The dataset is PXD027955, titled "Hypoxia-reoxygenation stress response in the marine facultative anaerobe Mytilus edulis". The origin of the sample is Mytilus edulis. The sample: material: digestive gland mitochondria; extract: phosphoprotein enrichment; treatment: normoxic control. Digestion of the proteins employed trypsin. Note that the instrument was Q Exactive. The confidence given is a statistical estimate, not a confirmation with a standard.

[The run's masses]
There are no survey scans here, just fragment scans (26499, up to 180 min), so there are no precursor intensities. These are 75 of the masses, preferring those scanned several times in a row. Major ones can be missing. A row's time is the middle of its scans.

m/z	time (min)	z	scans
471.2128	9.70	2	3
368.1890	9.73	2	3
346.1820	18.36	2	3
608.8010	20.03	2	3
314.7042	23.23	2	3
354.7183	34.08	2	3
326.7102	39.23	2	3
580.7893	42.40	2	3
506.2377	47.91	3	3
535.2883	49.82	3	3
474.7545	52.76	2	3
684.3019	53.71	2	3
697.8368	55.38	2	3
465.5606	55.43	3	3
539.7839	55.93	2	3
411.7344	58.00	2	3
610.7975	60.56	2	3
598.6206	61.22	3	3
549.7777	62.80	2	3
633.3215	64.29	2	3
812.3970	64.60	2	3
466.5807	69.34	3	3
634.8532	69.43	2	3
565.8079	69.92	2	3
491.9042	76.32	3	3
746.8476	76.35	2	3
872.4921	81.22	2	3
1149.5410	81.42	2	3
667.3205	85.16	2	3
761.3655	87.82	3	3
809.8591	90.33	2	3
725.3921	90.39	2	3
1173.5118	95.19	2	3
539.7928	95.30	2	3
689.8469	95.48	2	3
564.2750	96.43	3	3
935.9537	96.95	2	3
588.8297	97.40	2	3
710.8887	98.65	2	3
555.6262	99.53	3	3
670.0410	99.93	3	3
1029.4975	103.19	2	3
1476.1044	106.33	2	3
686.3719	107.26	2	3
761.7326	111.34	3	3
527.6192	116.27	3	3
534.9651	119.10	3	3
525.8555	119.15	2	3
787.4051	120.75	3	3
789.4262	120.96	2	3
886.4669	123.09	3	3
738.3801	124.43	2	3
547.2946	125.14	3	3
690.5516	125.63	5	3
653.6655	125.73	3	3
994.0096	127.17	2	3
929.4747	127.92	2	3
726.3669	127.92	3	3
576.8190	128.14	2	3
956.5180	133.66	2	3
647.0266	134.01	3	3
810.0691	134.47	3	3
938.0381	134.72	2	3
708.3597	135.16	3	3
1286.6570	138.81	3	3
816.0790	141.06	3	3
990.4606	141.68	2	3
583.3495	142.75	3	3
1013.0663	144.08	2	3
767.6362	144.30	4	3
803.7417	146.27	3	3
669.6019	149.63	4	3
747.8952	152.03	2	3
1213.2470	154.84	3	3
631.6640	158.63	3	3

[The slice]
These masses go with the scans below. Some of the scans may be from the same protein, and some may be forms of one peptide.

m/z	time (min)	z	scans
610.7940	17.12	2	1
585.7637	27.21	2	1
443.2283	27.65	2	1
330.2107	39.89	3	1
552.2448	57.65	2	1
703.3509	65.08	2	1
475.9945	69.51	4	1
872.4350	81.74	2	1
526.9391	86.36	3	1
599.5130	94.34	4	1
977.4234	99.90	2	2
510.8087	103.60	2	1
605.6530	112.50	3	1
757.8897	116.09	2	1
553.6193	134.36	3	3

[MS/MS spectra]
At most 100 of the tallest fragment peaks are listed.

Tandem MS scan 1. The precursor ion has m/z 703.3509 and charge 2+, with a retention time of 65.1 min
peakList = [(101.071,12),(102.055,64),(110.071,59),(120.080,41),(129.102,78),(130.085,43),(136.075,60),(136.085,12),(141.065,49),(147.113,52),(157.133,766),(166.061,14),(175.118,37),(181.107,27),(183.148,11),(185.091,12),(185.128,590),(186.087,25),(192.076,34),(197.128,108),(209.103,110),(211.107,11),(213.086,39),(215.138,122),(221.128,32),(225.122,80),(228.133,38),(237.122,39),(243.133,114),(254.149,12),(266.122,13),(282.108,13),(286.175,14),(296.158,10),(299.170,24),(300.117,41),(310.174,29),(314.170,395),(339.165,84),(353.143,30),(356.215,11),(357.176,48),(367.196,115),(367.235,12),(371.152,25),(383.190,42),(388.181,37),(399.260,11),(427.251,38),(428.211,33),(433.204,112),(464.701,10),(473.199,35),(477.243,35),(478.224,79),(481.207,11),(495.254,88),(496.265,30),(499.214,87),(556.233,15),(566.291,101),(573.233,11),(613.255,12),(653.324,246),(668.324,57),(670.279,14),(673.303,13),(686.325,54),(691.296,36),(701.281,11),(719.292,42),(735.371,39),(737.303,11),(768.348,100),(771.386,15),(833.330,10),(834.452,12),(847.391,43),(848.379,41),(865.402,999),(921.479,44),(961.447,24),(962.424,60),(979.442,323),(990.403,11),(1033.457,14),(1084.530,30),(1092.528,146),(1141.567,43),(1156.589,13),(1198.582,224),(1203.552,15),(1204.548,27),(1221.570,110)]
Candidate: AIELNPDSAQGYK
Confidence: 99%
Competing matches: n/a
Fragment matches: 147.113 [y_1], 310.174 [y_2], 367.196 [y_3], 495.254 [y_4], 566.291 [y_5], 653.324 [y_6], 768.348 [y_7], 865.402 [y_8], 433.204 [y_8(2+)], 979.442 [y_9], 1092.528 [y_10], 1221.570 [y_11], 185.128 [b_2], 314.170 [b_3], 427.251 [b_4], 129.102 [y_1-18], 130.085 [y_1-17], 477.243 [y_4-18], 478.224 [y_4-17], 847.391 [y_8-18], 848.379 [y_8-17], 962.424 [y_9-17], 1203.552 [y_11-18], 1204.548 [y_11-17], 296.158 [b_3-18], 735.371 [b_7-18], 157.133 [a_2], 286.175 [a_3], 399.260 [a_4], 185.091 [internal PD-28], 186.087 [internal QG], 213.086 [internal PD], 215.138 [internal IE-28], 225.122 [internal IE-18], 228.133 [internal LN], 243.133 [internal IE], 282.108 [internal PDS-18], 300.117 [internal PDS], 339.165 [internal ELN-18], 356.215 [internal IEL], 357.176 [internal ELN], 371.152 [internal PDSA], 499.214 [internal PDSAQ], 556.233 [internal PDSAQG], 101.071 [imm(Q)], 102.055 [imm(E)], 136.075 [imm(Y)]

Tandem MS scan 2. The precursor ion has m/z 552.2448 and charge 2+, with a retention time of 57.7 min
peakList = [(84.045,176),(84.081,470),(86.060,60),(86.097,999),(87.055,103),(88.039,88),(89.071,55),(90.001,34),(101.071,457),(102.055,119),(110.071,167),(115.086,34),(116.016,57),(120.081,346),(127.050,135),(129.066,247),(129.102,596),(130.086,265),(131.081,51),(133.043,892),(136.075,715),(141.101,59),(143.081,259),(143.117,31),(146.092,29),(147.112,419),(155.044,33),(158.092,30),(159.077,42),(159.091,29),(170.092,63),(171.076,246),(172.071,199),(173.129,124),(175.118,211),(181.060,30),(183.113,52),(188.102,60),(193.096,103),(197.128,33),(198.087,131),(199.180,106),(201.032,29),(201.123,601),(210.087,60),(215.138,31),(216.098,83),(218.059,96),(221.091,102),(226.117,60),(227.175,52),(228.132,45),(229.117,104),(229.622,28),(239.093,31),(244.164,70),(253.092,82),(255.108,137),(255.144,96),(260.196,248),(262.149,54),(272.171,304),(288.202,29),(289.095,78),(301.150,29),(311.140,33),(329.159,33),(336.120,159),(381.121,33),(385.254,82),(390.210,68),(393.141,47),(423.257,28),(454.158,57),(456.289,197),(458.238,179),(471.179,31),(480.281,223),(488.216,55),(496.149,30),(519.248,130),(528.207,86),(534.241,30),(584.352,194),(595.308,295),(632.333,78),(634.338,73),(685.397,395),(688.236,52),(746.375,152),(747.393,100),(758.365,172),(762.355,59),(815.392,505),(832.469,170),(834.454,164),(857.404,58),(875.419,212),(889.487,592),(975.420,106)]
Candidate: GAC(cam)GYDGYLK
Confidence: 99%
Competing matches: n/a
Fragment matches: 147.112 [y_1], 260.196 [y_2], 423.257 [y_3], 480.281 [y_4], 595.308 [y_5], 758.365 [y_6], 815.392 [y_7], 975.420 [y_8], 488.216 [y_8(2+)], 129.066 [b_2], 289.095 [b_3], 129.102 [y_1-18], 130.086 [y_1-17], 101.071 [a_2], 336.120 [internal GYD], 381.121 [internal C(cam)GY], 393.141 [internal GYDG], 496.149 [internal C(cam)GYD], 84.081 [imm(K-17)], 86.097 [imm(L/I)], 88.039 [imm(D)], 133.043 [imm(C(cam))], 136.075 [imm(Y)]

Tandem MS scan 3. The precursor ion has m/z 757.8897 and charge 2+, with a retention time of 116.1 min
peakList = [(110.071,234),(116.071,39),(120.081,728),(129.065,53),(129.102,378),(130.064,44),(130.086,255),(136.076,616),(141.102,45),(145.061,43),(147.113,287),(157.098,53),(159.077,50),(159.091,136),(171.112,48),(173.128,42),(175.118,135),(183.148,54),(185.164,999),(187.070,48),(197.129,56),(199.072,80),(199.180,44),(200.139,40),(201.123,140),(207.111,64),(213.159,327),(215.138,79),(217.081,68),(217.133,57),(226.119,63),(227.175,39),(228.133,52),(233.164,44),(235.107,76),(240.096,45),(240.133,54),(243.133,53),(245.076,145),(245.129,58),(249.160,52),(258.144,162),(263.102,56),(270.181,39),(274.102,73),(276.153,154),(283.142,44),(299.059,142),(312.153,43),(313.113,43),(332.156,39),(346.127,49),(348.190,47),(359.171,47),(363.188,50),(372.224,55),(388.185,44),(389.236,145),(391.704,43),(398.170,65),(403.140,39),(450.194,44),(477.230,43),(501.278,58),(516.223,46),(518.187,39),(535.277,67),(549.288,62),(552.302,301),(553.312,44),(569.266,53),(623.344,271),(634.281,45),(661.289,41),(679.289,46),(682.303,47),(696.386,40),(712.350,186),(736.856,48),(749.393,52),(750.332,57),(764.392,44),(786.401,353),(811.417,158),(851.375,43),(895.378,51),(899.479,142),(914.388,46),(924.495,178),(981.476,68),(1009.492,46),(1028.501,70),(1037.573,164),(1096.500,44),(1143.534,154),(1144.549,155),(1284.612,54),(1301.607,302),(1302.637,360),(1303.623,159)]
Candidate: SGEGFLLVYSVTDK
Confidence: 99%
Competing matches: n/a
Fragment matches: 147.113 [y_1], 363.188 [y_3], 549.288 [y_5], 712.350 [y_6], 811.417 [y_7], 924.495 [y_8], 145.061 [b_2], 274.102 [b_3], 129.102 [y_1-18], 130.086 [y_1-17], 313.113 [b_4-18], 120.081 [imm(F)], 136.076 [imm(Y)]
Probable co-eluting peptide: VLGTDELYAYIEK, 2+, precursor 757.39. Ions: 213.159 [b_2], 270.181 [b_3], 276.153 [y_2], 389.236 [y_3], 552.302 [y_4], 786.401 [y_6]

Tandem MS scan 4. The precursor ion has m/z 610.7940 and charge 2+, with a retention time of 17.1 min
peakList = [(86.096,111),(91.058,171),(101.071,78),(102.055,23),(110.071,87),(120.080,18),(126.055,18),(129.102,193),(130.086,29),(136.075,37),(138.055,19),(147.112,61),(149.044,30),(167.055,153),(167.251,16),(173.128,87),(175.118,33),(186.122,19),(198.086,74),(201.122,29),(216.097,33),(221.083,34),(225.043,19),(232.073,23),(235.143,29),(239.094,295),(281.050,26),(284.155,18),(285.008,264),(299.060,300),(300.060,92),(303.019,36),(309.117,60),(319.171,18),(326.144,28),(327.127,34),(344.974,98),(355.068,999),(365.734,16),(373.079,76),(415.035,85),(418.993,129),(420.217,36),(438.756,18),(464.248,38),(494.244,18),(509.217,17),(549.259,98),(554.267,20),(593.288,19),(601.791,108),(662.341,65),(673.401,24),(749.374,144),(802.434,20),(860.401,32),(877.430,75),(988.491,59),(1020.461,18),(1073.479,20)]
Candidate: QSQQSLETGSR
Confidence: 99%
Competing matches: n/a
Fragment matches: 175.118 [y_1], 319.171 [y_3], 420.217 [y_4], 549.259 [y_5], 662.341 [y_6], 749.374 [y_7], 877.430 [y_8], 216.097 [b_2], 860.401 [y_8-17], 494.244 [y_9-18(2+)], 198.086 [b_2-18], 326.144 [b_3-18], 327.127 [b_3-17], 101.071 [a_1], 601.791 [p-18(2+)], 86.096 [imm(L/I)], 102.055 [imm(E)]

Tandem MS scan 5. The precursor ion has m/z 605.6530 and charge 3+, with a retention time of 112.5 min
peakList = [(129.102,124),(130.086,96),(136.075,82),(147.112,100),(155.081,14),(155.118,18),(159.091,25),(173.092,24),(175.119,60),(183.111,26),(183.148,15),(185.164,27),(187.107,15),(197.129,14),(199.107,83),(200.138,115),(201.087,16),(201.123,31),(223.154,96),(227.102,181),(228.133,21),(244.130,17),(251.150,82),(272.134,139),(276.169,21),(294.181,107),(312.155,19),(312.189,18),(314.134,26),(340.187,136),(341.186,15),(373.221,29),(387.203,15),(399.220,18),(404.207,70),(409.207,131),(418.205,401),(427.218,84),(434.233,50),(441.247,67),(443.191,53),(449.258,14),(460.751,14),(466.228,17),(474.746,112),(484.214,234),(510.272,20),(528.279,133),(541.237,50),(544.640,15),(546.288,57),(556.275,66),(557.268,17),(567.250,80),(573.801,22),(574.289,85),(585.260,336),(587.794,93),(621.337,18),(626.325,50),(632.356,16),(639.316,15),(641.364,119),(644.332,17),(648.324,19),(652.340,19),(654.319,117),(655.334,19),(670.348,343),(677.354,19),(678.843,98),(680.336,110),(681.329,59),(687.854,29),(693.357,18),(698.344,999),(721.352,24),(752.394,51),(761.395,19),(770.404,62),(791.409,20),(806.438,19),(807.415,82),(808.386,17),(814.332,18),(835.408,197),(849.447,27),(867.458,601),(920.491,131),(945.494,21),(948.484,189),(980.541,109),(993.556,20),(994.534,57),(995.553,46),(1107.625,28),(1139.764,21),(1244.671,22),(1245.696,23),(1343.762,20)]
Candidate: RDPDTIHLPELSFFK
Confidence: 99%
Competing matches: n/a
Fragment matches: 147.112 [y_1], 294.181 [y_2], 441.247 [y_3], 528.279 [y_4], 641.364 [y_5], 770.404 [y_6], 867.458 [y_7], 434.233 [y_7(2+)], 980.541 [y_8], 272.134 [b_2], 484.214 [b_4], 585.260 [b_5], 698.344 [b_6], 835.408 [b_7], 418.205 [b_7(2+)], 948.484 [b_8], 474.746 [b_8(2+)], 587.794 [b_10(2+)], 644.332 [b_11(2+)], 687.854 [b_12(2+)], 129.102 [y_1-18], 130.086 [y_1-17], 276.169 [y_2-18], 510.272 [y_4-18], 752.394 [y_6-18], 849.447 [y_7-18], 567.250 [b_5-18], 680.336 [b_6-18], 678.843 [b_12-18(2+)], 557.268 [a_5], 670.348 [a_6], 920.491 [a_8], 183.111 [internal LS-18], 199.107 [internal PE-28], 201.123 [internal LS], 223.154 [internal IH-28], 227.102 [internal PE], 251.150 [internal IH], 314.134 [internal PDT], 340.187 [internal LPE], 427.218 [internal PDTI], 574.289 [internal PELSF], 677.354 [internal PDTIHL], 721.352 [internal PELSFF]

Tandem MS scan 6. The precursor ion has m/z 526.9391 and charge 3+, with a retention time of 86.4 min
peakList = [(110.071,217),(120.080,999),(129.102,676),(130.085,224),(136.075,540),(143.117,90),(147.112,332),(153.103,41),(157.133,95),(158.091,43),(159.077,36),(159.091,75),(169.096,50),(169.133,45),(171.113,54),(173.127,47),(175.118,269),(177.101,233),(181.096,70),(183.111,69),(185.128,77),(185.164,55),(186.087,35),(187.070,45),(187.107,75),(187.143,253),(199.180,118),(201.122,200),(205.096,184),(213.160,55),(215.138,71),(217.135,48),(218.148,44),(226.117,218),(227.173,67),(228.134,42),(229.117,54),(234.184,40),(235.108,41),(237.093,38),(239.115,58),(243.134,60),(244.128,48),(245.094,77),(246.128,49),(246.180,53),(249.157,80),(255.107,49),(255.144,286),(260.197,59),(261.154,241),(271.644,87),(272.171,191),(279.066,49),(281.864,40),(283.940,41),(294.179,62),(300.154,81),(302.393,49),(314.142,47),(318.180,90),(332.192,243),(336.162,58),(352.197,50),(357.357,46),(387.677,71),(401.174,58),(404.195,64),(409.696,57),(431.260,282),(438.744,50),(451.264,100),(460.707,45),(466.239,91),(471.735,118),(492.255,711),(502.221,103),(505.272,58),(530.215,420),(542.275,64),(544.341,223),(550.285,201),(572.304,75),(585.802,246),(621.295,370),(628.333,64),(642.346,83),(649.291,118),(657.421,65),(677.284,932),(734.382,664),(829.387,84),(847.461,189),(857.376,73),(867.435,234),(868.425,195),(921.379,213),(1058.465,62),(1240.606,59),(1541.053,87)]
Candidate: DREEFPM(ox)ILVANK selected as M+1
Confidence: 99%
Competing matches: n/a
Fragment matches: 147.112 [y_1], 261.154 [y_2], 332.192 [y_3], 431.260 [y_4], 544.341 [y_5], 657.421 [y_6], 451.264 [y_8(2+)], 401.174 [b_3], 530.215 [b_4], 677.284 [b_5], 387.677 [b_6(2+)], 921.379 [b_7], 129.102 [y_1-18], 130.085 [y_1-17], 244.128 [y_2-17], 255.107 [b_2-17], 857.376 [b_7-64], 502.221 [a_4], 649.291 [a_5], 505.272 [p-64(3+)], 120.080 [imm(F)]

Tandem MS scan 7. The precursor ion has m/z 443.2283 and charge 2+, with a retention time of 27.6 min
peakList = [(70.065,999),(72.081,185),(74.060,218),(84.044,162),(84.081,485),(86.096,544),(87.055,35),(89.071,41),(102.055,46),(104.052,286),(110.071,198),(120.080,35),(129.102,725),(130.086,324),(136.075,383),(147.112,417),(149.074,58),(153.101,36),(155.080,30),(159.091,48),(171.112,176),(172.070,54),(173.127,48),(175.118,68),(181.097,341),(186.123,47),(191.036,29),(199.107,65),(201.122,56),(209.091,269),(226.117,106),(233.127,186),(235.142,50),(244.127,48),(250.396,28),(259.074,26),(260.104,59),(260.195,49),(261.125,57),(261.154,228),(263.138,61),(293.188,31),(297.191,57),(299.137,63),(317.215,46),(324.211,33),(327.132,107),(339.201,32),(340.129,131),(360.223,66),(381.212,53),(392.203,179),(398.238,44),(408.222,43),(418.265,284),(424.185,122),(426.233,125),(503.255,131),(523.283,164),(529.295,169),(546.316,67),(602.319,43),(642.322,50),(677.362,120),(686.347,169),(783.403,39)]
Candidate: TPYYVNK selected as M+1
Confidence: 99%
Competing matches: n/a
Fragment matches: 147.112 [y_1], 261.154 [y_2], 360.223 [y_3], 523.283 [y_4], 686.347 [y_5], 783.403 [y_6], 392.203 [y_6(2+)], 199.107 [b_2], 129.102 [y_1-18], 130.086 [y_1-17], 244.127 [y_2-17], 181.097 [b_2-18], 74.060 [a_1], 171.112 [a_2], 235.142 [internal YV-28], 263.138 [internal YV], 299.137 [internal YY-28], 327.132 [internal YY], 424.185 [internal PYY], 70.065 [imm(P)], 72.081 [imm(V)], 84.081 [imm(K-17)], 87.055 [imm(N)], 136.075 [imm(Y)]

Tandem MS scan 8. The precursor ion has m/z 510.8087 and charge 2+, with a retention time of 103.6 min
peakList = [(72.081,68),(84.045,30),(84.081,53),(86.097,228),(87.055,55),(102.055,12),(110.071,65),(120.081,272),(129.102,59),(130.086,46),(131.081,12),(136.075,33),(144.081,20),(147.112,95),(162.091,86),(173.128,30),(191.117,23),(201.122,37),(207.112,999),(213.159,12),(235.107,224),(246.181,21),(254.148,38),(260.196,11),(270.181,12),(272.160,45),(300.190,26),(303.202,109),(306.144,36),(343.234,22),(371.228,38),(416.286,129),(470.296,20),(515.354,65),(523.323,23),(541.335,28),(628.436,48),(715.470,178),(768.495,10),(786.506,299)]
Candidate: SFASLVLGVK
Confidence: 99%
Competing matches: n/a
Fragment matches: 147.112 [y_1], 246.181 [y_2], 303.202 [y_3], 416.286 [y_4], 515.354 [y_5], 628.436 [y_6], 715.470 [y_7], 786.506 [y_8], 235.107 [b_2], 306.144 [b_3], 129.102 [y_1-18], 130.086 [y_1-17], 768.495 [y_8-18], 207.112 [a_2], 173.128 [internal SL-28], 201.122 [internal SL], 213.159 [internal LV], 254.148 [internal ASL-18], 270.181 [internal VLG], 272.160 [internal ASL], 300.190 [internal SLV], 371.228 [internal ASLV], 72.081 [imm(V)], 84.081 [imm(K-17)], 86.097 [imm(L/I)], 120.081 [imm(F)]

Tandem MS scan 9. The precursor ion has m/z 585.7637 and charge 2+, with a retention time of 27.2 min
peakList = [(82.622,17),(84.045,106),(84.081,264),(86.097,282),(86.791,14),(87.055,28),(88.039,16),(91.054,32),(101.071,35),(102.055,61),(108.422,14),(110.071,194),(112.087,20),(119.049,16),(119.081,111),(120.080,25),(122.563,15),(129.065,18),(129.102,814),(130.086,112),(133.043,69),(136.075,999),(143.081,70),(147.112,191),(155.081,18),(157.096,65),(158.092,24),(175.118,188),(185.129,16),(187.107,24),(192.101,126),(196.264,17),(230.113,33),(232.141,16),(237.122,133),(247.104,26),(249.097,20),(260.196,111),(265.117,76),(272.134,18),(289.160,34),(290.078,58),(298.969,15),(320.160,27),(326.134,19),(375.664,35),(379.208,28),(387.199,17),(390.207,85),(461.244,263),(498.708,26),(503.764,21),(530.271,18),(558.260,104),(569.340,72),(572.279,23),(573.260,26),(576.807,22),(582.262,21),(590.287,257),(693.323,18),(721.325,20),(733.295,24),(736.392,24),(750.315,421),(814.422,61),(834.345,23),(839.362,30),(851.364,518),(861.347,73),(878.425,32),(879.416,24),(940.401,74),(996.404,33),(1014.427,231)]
Candidate: GVYTC(cam)EATNR
Confidence: 99%
Competing matches: n/a
Fragment matches: 175.118 [y_1], 289.160 [y_2], 390.207 [y_3], 461.244 [y_4], 590.287 [y_5], 750.315 [y_6], 375.664 [y_6(2+)], 851.364 [y_7], 1014.427 [y_8], 157.096 [b_2], 320.160 [b_3], 996.404 [b_9], 158.092 [y_1-17], 272.134 [y_2-17], 572.279 [y_5-18], 573.260 [y_5-17], 733.295 [y_6-17], 834.345 [y_7-17], 498.708 [y_8-18(2+)], 129.102 [a_2], 237.122 [internal YT-28], 247.104 [internal YT-18], 265.117 [internal YT], 290.078 [internal C(cam)E], 84.045 [imm(E-18)], 87.055 [imm(N)], 102.055 [imm(E)], 112.087 [imm(R-17)], 133.043 [imm(C(cam))], 136.075 [imm(Y)]

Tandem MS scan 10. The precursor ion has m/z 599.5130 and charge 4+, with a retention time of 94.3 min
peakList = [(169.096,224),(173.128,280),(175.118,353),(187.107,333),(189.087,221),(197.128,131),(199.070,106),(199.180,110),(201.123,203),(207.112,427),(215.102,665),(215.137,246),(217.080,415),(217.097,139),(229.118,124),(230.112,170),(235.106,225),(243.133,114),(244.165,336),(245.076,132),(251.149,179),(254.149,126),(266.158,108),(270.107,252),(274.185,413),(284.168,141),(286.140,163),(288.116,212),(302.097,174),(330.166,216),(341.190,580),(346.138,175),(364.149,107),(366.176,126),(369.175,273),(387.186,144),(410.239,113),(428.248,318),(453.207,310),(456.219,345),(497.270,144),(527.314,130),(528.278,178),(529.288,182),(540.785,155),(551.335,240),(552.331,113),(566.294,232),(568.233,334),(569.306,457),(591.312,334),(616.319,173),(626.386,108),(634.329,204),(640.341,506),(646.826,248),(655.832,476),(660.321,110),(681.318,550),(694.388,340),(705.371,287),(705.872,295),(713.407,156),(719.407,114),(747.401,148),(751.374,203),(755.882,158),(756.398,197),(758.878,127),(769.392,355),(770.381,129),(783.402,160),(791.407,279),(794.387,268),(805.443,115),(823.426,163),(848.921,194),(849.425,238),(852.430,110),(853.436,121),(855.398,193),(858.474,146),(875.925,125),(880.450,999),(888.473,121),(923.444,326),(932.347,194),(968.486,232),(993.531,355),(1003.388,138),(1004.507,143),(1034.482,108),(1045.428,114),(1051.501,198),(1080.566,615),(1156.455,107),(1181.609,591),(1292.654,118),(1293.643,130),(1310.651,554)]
Candidate: FSELYDNHWTDAM(ox)EALDGHK
Confidence: 90%
Competing matches: n/a
Fragment matches: 284.168 [y_2], 341.190 [y_3], 456.219 [y_4], 569.306 [y_5], 640.341 [y_6], 769.392 [y_7], 235.106 [b_2], 364.149 [b_3], 266.158 [y_2-18], 751.374 [y_7-18], 217.097 [b_2-18], 346.138 [b_3-18], 207.112 [a_2]
Probable co-eluting peptide: VDATVETSLGEKYEVR, 3+, precursor 599.31. Ions: 175.118 [y_1], 215.102 [b_2], 274.185 [y_2], 286.140 [b_3], 387.186 [b_4], 566.294 [y_4], 694.388 [y_5], 823.426 [y_6], 880.450 [y_7], 993.531 [y_8], 1080.566 [y_9], 1181.609 [y_10], 1310.651 [y_11]

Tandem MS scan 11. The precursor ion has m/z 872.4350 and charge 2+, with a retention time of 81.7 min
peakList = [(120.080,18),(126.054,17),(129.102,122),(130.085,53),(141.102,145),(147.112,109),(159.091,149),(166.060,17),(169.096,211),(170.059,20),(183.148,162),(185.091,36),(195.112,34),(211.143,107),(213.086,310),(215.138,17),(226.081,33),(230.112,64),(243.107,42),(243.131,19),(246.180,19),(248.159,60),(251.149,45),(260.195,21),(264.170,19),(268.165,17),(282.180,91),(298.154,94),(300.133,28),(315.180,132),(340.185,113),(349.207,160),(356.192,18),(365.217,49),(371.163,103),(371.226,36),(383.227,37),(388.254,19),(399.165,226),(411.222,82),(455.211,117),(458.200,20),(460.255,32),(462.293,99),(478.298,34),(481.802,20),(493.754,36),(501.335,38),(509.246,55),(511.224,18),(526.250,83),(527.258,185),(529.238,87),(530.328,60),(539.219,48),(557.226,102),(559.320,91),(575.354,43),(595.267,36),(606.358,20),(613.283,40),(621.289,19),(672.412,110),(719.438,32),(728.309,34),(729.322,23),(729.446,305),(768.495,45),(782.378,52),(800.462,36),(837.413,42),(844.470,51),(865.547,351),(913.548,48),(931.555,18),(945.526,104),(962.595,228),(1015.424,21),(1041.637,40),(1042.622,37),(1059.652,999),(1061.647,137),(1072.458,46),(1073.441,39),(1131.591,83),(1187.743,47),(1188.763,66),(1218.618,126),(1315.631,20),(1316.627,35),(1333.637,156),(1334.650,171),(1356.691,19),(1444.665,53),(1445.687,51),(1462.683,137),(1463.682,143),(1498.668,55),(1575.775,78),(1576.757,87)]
Candidate: APLEDSADTDGPLLTTK
Confidence: 99%
Competing matches: n/a
Fragment matches: 147.112 [y_1], 248.159 [y_2], 349.207 [y_3], 462.293 [y_4], 729.446 [y_7], 844.470 [y_8], 945.526 [y_9], 1131.591 [y_11], 1218.618 [y_12], 1333.637 [y_13], 1462.683 [y_14], 1575.775 [y_15], 169.096 [b_2], 282.180 [b_3], 411.222 [b_4], 526.250 [b_5], 613.283 [b_6], 1015.424 [b_10], 129.102 [y_1-18], 130.085 [y_1-17], 1315.631 [y_13-18], 1316.627 [y_13-17], 1444.665 [y_14-18], 264.170 [b_3-18], 595.267 [b_6-18], 141.102 [a_2], 383.227 [a_4], 268.165 [internal GPL], 340.185 [internal PLE], 455.211 [internal PLED], 1334.650 [y_13 isotope], 1463.682 [y_14 isotope]
Probable co-eluting peptide: ASPDWKPPPPAVIQLK, 2+, precursor 872.49. Ions: 260.195 [y_2], 388.254 [y_3], 501.335 [y_4], 768.495 [y_7], 782.378 [b_7], 865.547 [y_8], 962.595 [y_9], 1059.652 [y_10], 1187.743 [y_11]

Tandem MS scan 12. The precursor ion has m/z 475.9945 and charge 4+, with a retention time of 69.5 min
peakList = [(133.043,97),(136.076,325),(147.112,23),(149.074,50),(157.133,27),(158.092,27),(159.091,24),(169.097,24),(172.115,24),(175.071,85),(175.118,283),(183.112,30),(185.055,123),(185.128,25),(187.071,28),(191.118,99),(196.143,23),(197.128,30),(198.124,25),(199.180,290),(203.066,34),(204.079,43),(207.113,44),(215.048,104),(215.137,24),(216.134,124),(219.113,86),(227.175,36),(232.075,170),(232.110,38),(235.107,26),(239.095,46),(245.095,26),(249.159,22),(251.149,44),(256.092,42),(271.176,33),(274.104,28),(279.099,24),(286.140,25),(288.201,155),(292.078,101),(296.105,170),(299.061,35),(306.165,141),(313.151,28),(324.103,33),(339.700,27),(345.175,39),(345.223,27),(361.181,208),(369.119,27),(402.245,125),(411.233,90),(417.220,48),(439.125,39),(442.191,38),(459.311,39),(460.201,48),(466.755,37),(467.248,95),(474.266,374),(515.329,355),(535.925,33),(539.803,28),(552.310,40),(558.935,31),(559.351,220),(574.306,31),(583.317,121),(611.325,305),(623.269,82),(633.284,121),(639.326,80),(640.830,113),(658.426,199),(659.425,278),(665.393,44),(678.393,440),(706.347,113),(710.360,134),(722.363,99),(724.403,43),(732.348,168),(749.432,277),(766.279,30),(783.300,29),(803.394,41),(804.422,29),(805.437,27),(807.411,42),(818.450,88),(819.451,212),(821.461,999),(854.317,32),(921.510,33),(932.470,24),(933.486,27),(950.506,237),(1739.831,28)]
Candidate: LLAC(cam)YDSKEPIHLGER
Confidence: 99%
Competing matches: n/a
Fragment matches: 175.118 [y_1], 361.181 [y_3], 474.266 [y_4], 611.325 [y_5], 306.165 [y_5(2+)], 724.403 [y_6], 821.461 [y_7], 411.233 [y_7(2+)], 950.506 [y_8], 539.803 [y_9(2+)], 583.317 [y_10(2+)], 640.830 [y_11(2+)], 722.363 [y_12(2+)], 558.935 [y_14(3+)], 227.175 [b_2], 158.092 [y_1-17], 933.486 [y_8-17], 466.755 [y_8-18(2+)], 467.248 [y_8-17(2+)], 574.306 [y_10-18(2+)], 199.180 [a_2], 157.133 [internal LA-28], 175.071 [internal DS-28], 185.055 [internal DS-18], 185.128 [internal LA], 187.071 [internal GE], 198.124 [internal SK-18], 203.066 [internal DS], 204.079 [internal AC(cam)-28], 216.134 [internal SK], 232.075 [internal AC(cam)], 251.149 [internal IH], 279.099 [internal YD], 296.105 [internal C(cam)Y-28], 324.103 [internal C(cam)Y], 345.175 [internal SKE], 439.125 [internal C(cam)YD], 460.201 [internal DSKE], 133.043 [imm(C(cam))], 136.076 [imm(Y)]

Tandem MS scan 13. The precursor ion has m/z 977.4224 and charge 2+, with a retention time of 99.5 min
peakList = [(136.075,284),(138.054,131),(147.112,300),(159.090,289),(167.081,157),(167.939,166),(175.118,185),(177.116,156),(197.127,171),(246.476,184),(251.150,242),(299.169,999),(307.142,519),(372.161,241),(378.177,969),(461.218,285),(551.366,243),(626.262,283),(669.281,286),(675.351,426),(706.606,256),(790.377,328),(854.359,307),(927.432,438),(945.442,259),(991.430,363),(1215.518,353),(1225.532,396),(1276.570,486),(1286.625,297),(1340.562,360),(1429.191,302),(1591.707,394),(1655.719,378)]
Candidate: LGQWEDAYHDLTM(ox)AC(cam)K
Confidence: 99%
Competing matches: n/a
Fragment matches: 147.112 [y_1], 307.142 [y_2], 378.177 [y_3], 626.262 [y_5], 854.359 [y_7], 991.430 [y_8], 1225.532 [y_10], 1340.562 [y_11], 299.169 [b_3], 1215.518 [b_10], 461.218 [y_4-64], 675.351 [y_6-64], 790.377 [y_7-64], 927.432 [y_8-64], 136.075 [imm(Y)], 159.090 [imm(W)]

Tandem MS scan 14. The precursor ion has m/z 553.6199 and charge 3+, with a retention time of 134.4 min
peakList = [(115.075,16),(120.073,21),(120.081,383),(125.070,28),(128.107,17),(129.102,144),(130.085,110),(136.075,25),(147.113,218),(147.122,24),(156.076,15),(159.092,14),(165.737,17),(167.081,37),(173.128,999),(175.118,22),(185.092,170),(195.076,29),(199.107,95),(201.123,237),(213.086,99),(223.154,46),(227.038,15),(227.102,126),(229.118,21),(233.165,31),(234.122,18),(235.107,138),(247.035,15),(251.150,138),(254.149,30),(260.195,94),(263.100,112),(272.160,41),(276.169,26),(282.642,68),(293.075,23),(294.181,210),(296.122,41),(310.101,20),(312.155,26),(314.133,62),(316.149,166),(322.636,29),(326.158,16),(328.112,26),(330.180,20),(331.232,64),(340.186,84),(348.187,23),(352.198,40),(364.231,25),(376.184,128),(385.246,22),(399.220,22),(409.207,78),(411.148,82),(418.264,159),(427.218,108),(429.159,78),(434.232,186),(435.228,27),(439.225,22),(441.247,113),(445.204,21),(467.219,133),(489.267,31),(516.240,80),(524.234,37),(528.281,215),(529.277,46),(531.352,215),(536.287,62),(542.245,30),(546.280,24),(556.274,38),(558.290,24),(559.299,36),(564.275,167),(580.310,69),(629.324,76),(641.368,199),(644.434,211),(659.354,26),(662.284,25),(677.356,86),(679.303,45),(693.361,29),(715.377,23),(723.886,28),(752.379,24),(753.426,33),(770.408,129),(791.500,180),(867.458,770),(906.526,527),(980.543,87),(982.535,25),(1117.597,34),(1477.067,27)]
Against scan 5, this peptide measures about 156.10 Da lighter. The peaks in common include that scan's y_2, y_3, y_4, y_5, y_6, y_7, y_7(2+) and y_8. Shifted by that mass: that scan's b_4 to 328.112 (b_3 here), b_5 to 429.159 (b_4 here), b_6 to 542.245 (b_5 here), b_7 to 679.303 (b_6 here).
Candidate: DPDTIHLPELSFFK
Confidence: 99%
Competing matches: n/a
Fragment matches: 147.113 [y_1], 294.181 [y_2], 441.247 [y_3], 528.281 [y_4], 641.368 [y_5], 770.408 [y_6], 867.458 [y_7], 434.232 [y_7(2+)], 980.543 [y_8], 1117.597 [y_9], 559.299 [y_9(2+)], 723.886 [y_12(2+)], 213.086 [b_2], 328.112 [b_3], 429.159 [b_4], 542.245 [b_5], 679.303 [b_6], 129.102 [y_1-18], 130.085 [y_1-17], 276.169 [y_2-18], 715.377 [y_12-17(2+)], 195.076 [b_2-18], 310.101 [b_3-18], 411.148 [b_4-18], 524.234 [b_5-18], 185.092 [a_2], 296.122 [internal PDT-18], 314.133 [internal PDT], 340.186 [internal LPE], 352.198 [internal TIH], 364.231 [internal IHL], 427.218 [internal PDTI], 564.275 [internal PDTIH], 677.356 [internal PDTIHL], 120.081 [imm(F)]

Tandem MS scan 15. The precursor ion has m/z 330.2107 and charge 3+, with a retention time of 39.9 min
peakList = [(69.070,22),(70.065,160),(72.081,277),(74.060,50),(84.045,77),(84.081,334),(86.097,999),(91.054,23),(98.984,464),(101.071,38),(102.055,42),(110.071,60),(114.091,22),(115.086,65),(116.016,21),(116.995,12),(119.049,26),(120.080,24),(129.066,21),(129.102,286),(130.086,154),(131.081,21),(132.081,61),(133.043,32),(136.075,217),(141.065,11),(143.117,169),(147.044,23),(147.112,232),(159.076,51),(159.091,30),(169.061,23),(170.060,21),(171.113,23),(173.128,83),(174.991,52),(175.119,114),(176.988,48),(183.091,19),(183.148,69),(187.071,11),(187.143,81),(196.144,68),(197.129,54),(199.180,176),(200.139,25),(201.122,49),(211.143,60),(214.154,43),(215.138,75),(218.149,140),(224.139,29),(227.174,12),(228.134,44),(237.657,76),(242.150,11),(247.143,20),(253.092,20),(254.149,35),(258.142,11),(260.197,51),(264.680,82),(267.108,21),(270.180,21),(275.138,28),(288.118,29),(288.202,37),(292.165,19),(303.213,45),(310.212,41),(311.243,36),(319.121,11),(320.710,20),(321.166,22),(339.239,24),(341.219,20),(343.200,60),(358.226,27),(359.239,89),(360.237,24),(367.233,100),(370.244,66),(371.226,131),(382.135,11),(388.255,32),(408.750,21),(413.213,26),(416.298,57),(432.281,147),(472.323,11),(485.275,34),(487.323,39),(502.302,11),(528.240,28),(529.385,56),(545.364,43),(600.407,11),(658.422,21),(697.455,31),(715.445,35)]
Candidate: YKPLVQIK
Confidence: 99%
Competing matches: n/a
Fragment matches: 147.112 [y_1], 74.060 [y_1(2+)], 260.197 [y_2], 388.255 [y_3], 487.323 [y_4], 600.407 [y_5], 697.455 [y_6], 292.165 [b_2], 502.302 [b_4], 129.102 [y_1-18], 130.086 [y_1-17], 370.244 [y_3-18], 371.226 [y_3-17], 275.138 [b_2-17], 485.275 [b_4-17], 310.212 [internal PLV], 339.239 [internal KPL], 341.219 [internal LVQ], 70.065 [imm(P)], 72.081 [imm(V)], 84.045 [imm(Q-17)], 84.081 [imm(K-17)], 86.097 [imm(L/I)], 101.071 [imm(Q)], 136.075 [imm(Y)]

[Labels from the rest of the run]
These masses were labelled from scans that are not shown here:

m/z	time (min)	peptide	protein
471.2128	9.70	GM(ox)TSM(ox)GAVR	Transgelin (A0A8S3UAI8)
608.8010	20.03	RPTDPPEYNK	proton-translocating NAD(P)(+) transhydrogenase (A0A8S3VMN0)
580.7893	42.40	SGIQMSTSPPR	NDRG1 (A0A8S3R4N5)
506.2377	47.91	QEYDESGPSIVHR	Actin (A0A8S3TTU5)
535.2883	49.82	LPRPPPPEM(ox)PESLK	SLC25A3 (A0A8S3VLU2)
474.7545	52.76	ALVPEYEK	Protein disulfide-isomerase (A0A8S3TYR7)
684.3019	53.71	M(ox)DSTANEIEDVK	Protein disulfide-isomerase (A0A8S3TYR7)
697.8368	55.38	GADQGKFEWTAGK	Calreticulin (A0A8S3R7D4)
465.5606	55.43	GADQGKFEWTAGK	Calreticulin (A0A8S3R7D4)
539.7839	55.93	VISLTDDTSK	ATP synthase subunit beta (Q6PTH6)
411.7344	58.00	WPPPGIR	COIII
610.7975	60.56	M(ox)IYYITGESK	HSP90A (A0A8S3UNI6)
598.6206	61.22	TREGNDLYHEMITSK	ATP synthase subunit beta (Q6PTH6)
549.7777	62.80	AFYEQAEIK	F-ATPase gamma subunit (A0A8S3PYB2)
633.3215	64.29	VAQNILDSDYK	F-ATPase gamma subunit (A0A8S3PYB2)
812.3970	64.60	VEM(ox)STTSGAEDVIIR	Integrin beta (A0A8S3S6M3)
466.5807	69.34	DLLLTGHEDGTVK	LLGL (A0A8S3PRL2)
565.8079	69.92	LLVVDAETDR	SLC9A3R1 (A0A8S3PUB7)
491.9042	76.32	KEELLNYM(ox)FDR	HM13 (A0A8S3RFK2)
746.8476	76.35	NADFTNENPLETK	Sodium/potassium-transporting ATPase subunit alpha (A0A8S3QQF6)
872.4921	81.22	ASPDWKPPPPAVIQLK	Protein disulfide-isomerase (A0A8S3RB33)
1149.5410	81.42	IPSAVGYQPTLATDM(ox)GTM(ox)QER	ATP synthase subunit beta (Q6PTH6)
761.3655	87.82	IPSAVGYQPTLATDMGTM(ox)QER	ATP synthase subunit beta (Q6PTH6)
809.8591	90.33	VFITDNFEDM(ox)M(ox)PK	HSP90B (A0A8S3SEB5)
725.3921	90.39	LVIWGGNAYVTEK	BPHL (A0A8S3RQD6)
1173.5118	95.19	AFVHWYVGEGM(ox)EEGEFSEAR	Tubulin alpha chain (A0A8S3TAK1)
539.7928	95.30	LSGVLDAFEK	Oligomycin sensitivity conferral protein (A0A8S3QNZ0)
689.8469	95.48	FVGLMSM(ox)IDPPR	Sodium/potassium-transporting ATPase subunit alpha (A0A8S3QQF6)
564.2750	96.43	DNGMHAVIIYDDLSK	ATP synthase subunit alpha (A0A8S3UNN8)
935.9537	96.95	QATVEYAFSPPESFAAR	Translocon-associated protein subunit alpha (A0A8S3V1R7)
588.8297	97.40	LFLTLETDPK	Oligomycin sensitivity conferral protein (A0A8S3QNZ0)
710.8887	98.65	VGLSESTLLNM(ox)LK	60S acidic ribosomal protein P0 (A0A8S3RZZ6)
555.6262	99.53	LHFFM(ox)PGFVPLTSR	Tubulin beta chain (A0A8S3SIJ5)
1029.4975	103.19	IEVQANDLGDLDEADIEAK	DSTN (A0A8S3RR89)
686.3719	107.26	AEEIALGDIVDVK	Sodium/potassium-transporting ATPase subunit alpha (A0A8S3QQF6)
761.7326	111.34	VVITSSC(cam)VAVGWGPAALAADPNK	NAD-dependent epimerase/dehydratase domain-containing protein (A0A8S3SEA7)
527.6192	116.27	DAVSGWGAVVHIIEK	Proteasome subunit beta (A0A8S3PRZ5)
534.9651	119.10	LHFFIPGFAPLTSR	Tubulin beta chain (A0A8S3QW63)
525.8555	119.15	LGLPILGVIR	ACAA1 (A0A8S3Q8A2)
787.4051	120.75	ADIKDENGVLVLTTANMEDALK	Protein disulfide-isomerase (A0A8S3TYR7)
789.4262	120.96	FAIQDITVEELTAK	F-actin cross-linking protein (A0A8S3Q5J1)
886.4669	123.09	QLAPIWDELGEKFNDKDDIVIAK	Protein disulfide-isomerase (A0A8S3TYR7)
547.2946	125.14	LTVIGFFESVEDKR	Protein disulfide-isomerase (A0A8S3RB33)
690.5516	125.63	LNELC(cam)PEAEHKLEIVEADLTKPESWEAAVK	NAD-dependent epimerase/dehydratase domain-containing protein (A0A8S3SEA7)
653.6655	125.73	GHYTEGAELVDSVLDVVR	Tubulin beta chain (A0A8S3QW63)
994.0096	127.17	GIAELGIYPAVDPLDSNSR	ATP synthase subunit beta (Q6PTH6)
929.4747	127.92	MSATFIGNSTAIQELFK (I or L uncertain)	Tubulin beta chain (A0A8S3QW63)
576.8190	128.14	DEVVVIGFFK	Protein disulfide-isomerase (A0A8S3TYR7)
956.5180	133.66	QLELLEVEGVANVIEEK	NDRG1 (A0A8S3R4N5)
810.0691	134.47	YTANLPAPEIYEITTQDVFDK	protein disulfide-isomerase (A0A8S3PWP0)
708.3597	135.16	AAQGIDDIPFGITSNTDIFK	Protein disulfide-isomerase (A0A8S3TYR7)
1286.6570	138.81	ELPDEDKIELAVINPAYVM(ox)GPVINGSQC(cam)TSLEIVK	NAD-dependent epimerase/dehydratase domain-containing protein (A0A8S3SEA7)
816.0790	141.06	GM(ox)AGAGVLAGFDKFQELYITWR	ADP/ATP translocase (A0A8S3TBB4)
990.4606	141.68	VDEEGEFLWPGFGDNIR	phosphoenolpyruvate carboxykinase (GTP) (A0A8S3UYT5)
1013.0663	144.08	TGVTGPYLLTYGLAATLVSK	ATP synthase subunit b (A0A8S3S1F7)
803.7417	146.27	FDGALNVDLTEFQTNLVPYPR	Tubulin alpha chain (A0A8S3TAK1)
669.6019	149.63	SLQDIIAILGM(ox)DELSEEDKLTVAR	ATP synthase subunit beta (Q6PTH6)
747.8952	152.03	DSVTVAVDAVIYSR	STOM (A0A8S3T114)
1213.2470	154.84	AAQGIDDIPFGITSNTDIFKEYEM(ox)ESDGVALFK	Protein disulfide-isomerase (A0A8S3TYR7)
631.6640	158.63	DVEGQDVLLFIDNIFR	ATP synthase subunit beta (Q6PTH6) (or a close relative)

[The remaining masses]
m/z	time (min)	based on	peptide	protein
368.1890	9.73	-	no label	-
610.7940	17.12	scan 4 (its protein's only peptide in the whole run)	QSQQSLETGSR	PTPN14_21 (A0A8S3PVS0) (rests on one peptide)
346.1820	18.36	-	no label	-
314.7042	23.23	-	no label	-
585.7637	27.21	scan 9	GVYTC(cam)EATNR	receptor protein-tyrosine kinase (A0A8S3PYB7)
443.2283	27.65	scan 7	TPYYVNK selected as M+1	receptor protein-tyrosine kinase (A0A8S3PYB7)
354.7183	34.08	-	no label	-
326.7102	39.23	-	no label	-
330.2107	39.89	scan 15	YKPLVQIK	receptor protein-tyrosine kinase (A0A8S3PYB7)
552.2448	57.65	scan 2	GAC(cam)GYDGYLK	receptor protein-tyrosine kinase (A0A8S3PYB7)
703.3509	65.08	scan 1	AIELNPDSAQGYK	ST13 (A0A8S3RF16)
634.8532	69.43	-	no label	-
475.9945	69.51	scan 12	LLAC(cam)YDSKEPIHLGER	B3GALTL (A0A8S3TAM0)
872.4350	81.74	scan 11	APLEDSADTDGPLLTTK	receptor protein-tyrosine kinase (A0A8S3PYB7)
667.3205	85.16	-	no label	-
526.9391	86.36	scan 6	DREEFPM(ox)ILVANK selected as M+1	RRAS2 (A0A8S3QG56)
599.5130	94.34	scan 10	FSELYDNHWTDAM(ox)EALDGHK	Mitochondria-eating protein (A0A8S3TW84)
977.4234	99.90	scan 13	LGQWEDAYHDLTM(ox)AC(cam)K	ST13 (A0A8S3RF16)
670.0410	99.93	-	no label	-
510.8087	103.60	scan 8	SFASLVLGVK	Mitochondria-eating protein (A0A8S3TW84)
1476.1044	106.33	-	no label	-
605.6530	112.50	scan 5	RDPDTIHLPELSFFK	ST13 (A0A8S3RF16)
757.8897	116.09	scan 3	SGEGFLLVYSVTDK	RRAS2 (A0A8S3QG56)
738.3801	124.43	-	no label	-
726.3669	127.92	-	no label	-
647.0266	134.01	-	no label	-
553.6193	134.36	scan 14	DPDTIHLPELSFFK	ST13 (A0A8S3RF16)
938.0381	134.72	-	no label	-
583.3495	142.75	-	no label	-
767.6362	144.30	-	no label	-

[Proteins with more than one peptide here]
- Scans 1, 5, 13 and 14: 4 peptides of ST13 (MEDL_22120, A0A8S3RF16). These scans cover residues 18-32, 175-187 and 196-211 of its 401 residues.
- Scans 2, 7, 9, 11 and 15: 5 peptides of receptor protein-tyrosine kinase (MEDL_3471, A0A8S3PYB7). These scans cover residues 152-159, 386-395, 621-644 and 825-834 of its 998 residues.
- Scans 3 and 6: 2 peptides of RRAS2 (MEDL_10240, A0A8S3QG56). These scans cover residues 84-97 and 115-127 of its 202 residues.
- Scans 8 and 10: 2 peptides of Mitochondria-eating protein (MEDL_46602, A0A8S3TW84). These scans cover residues 170-189 and 220-229 of its 374 residues.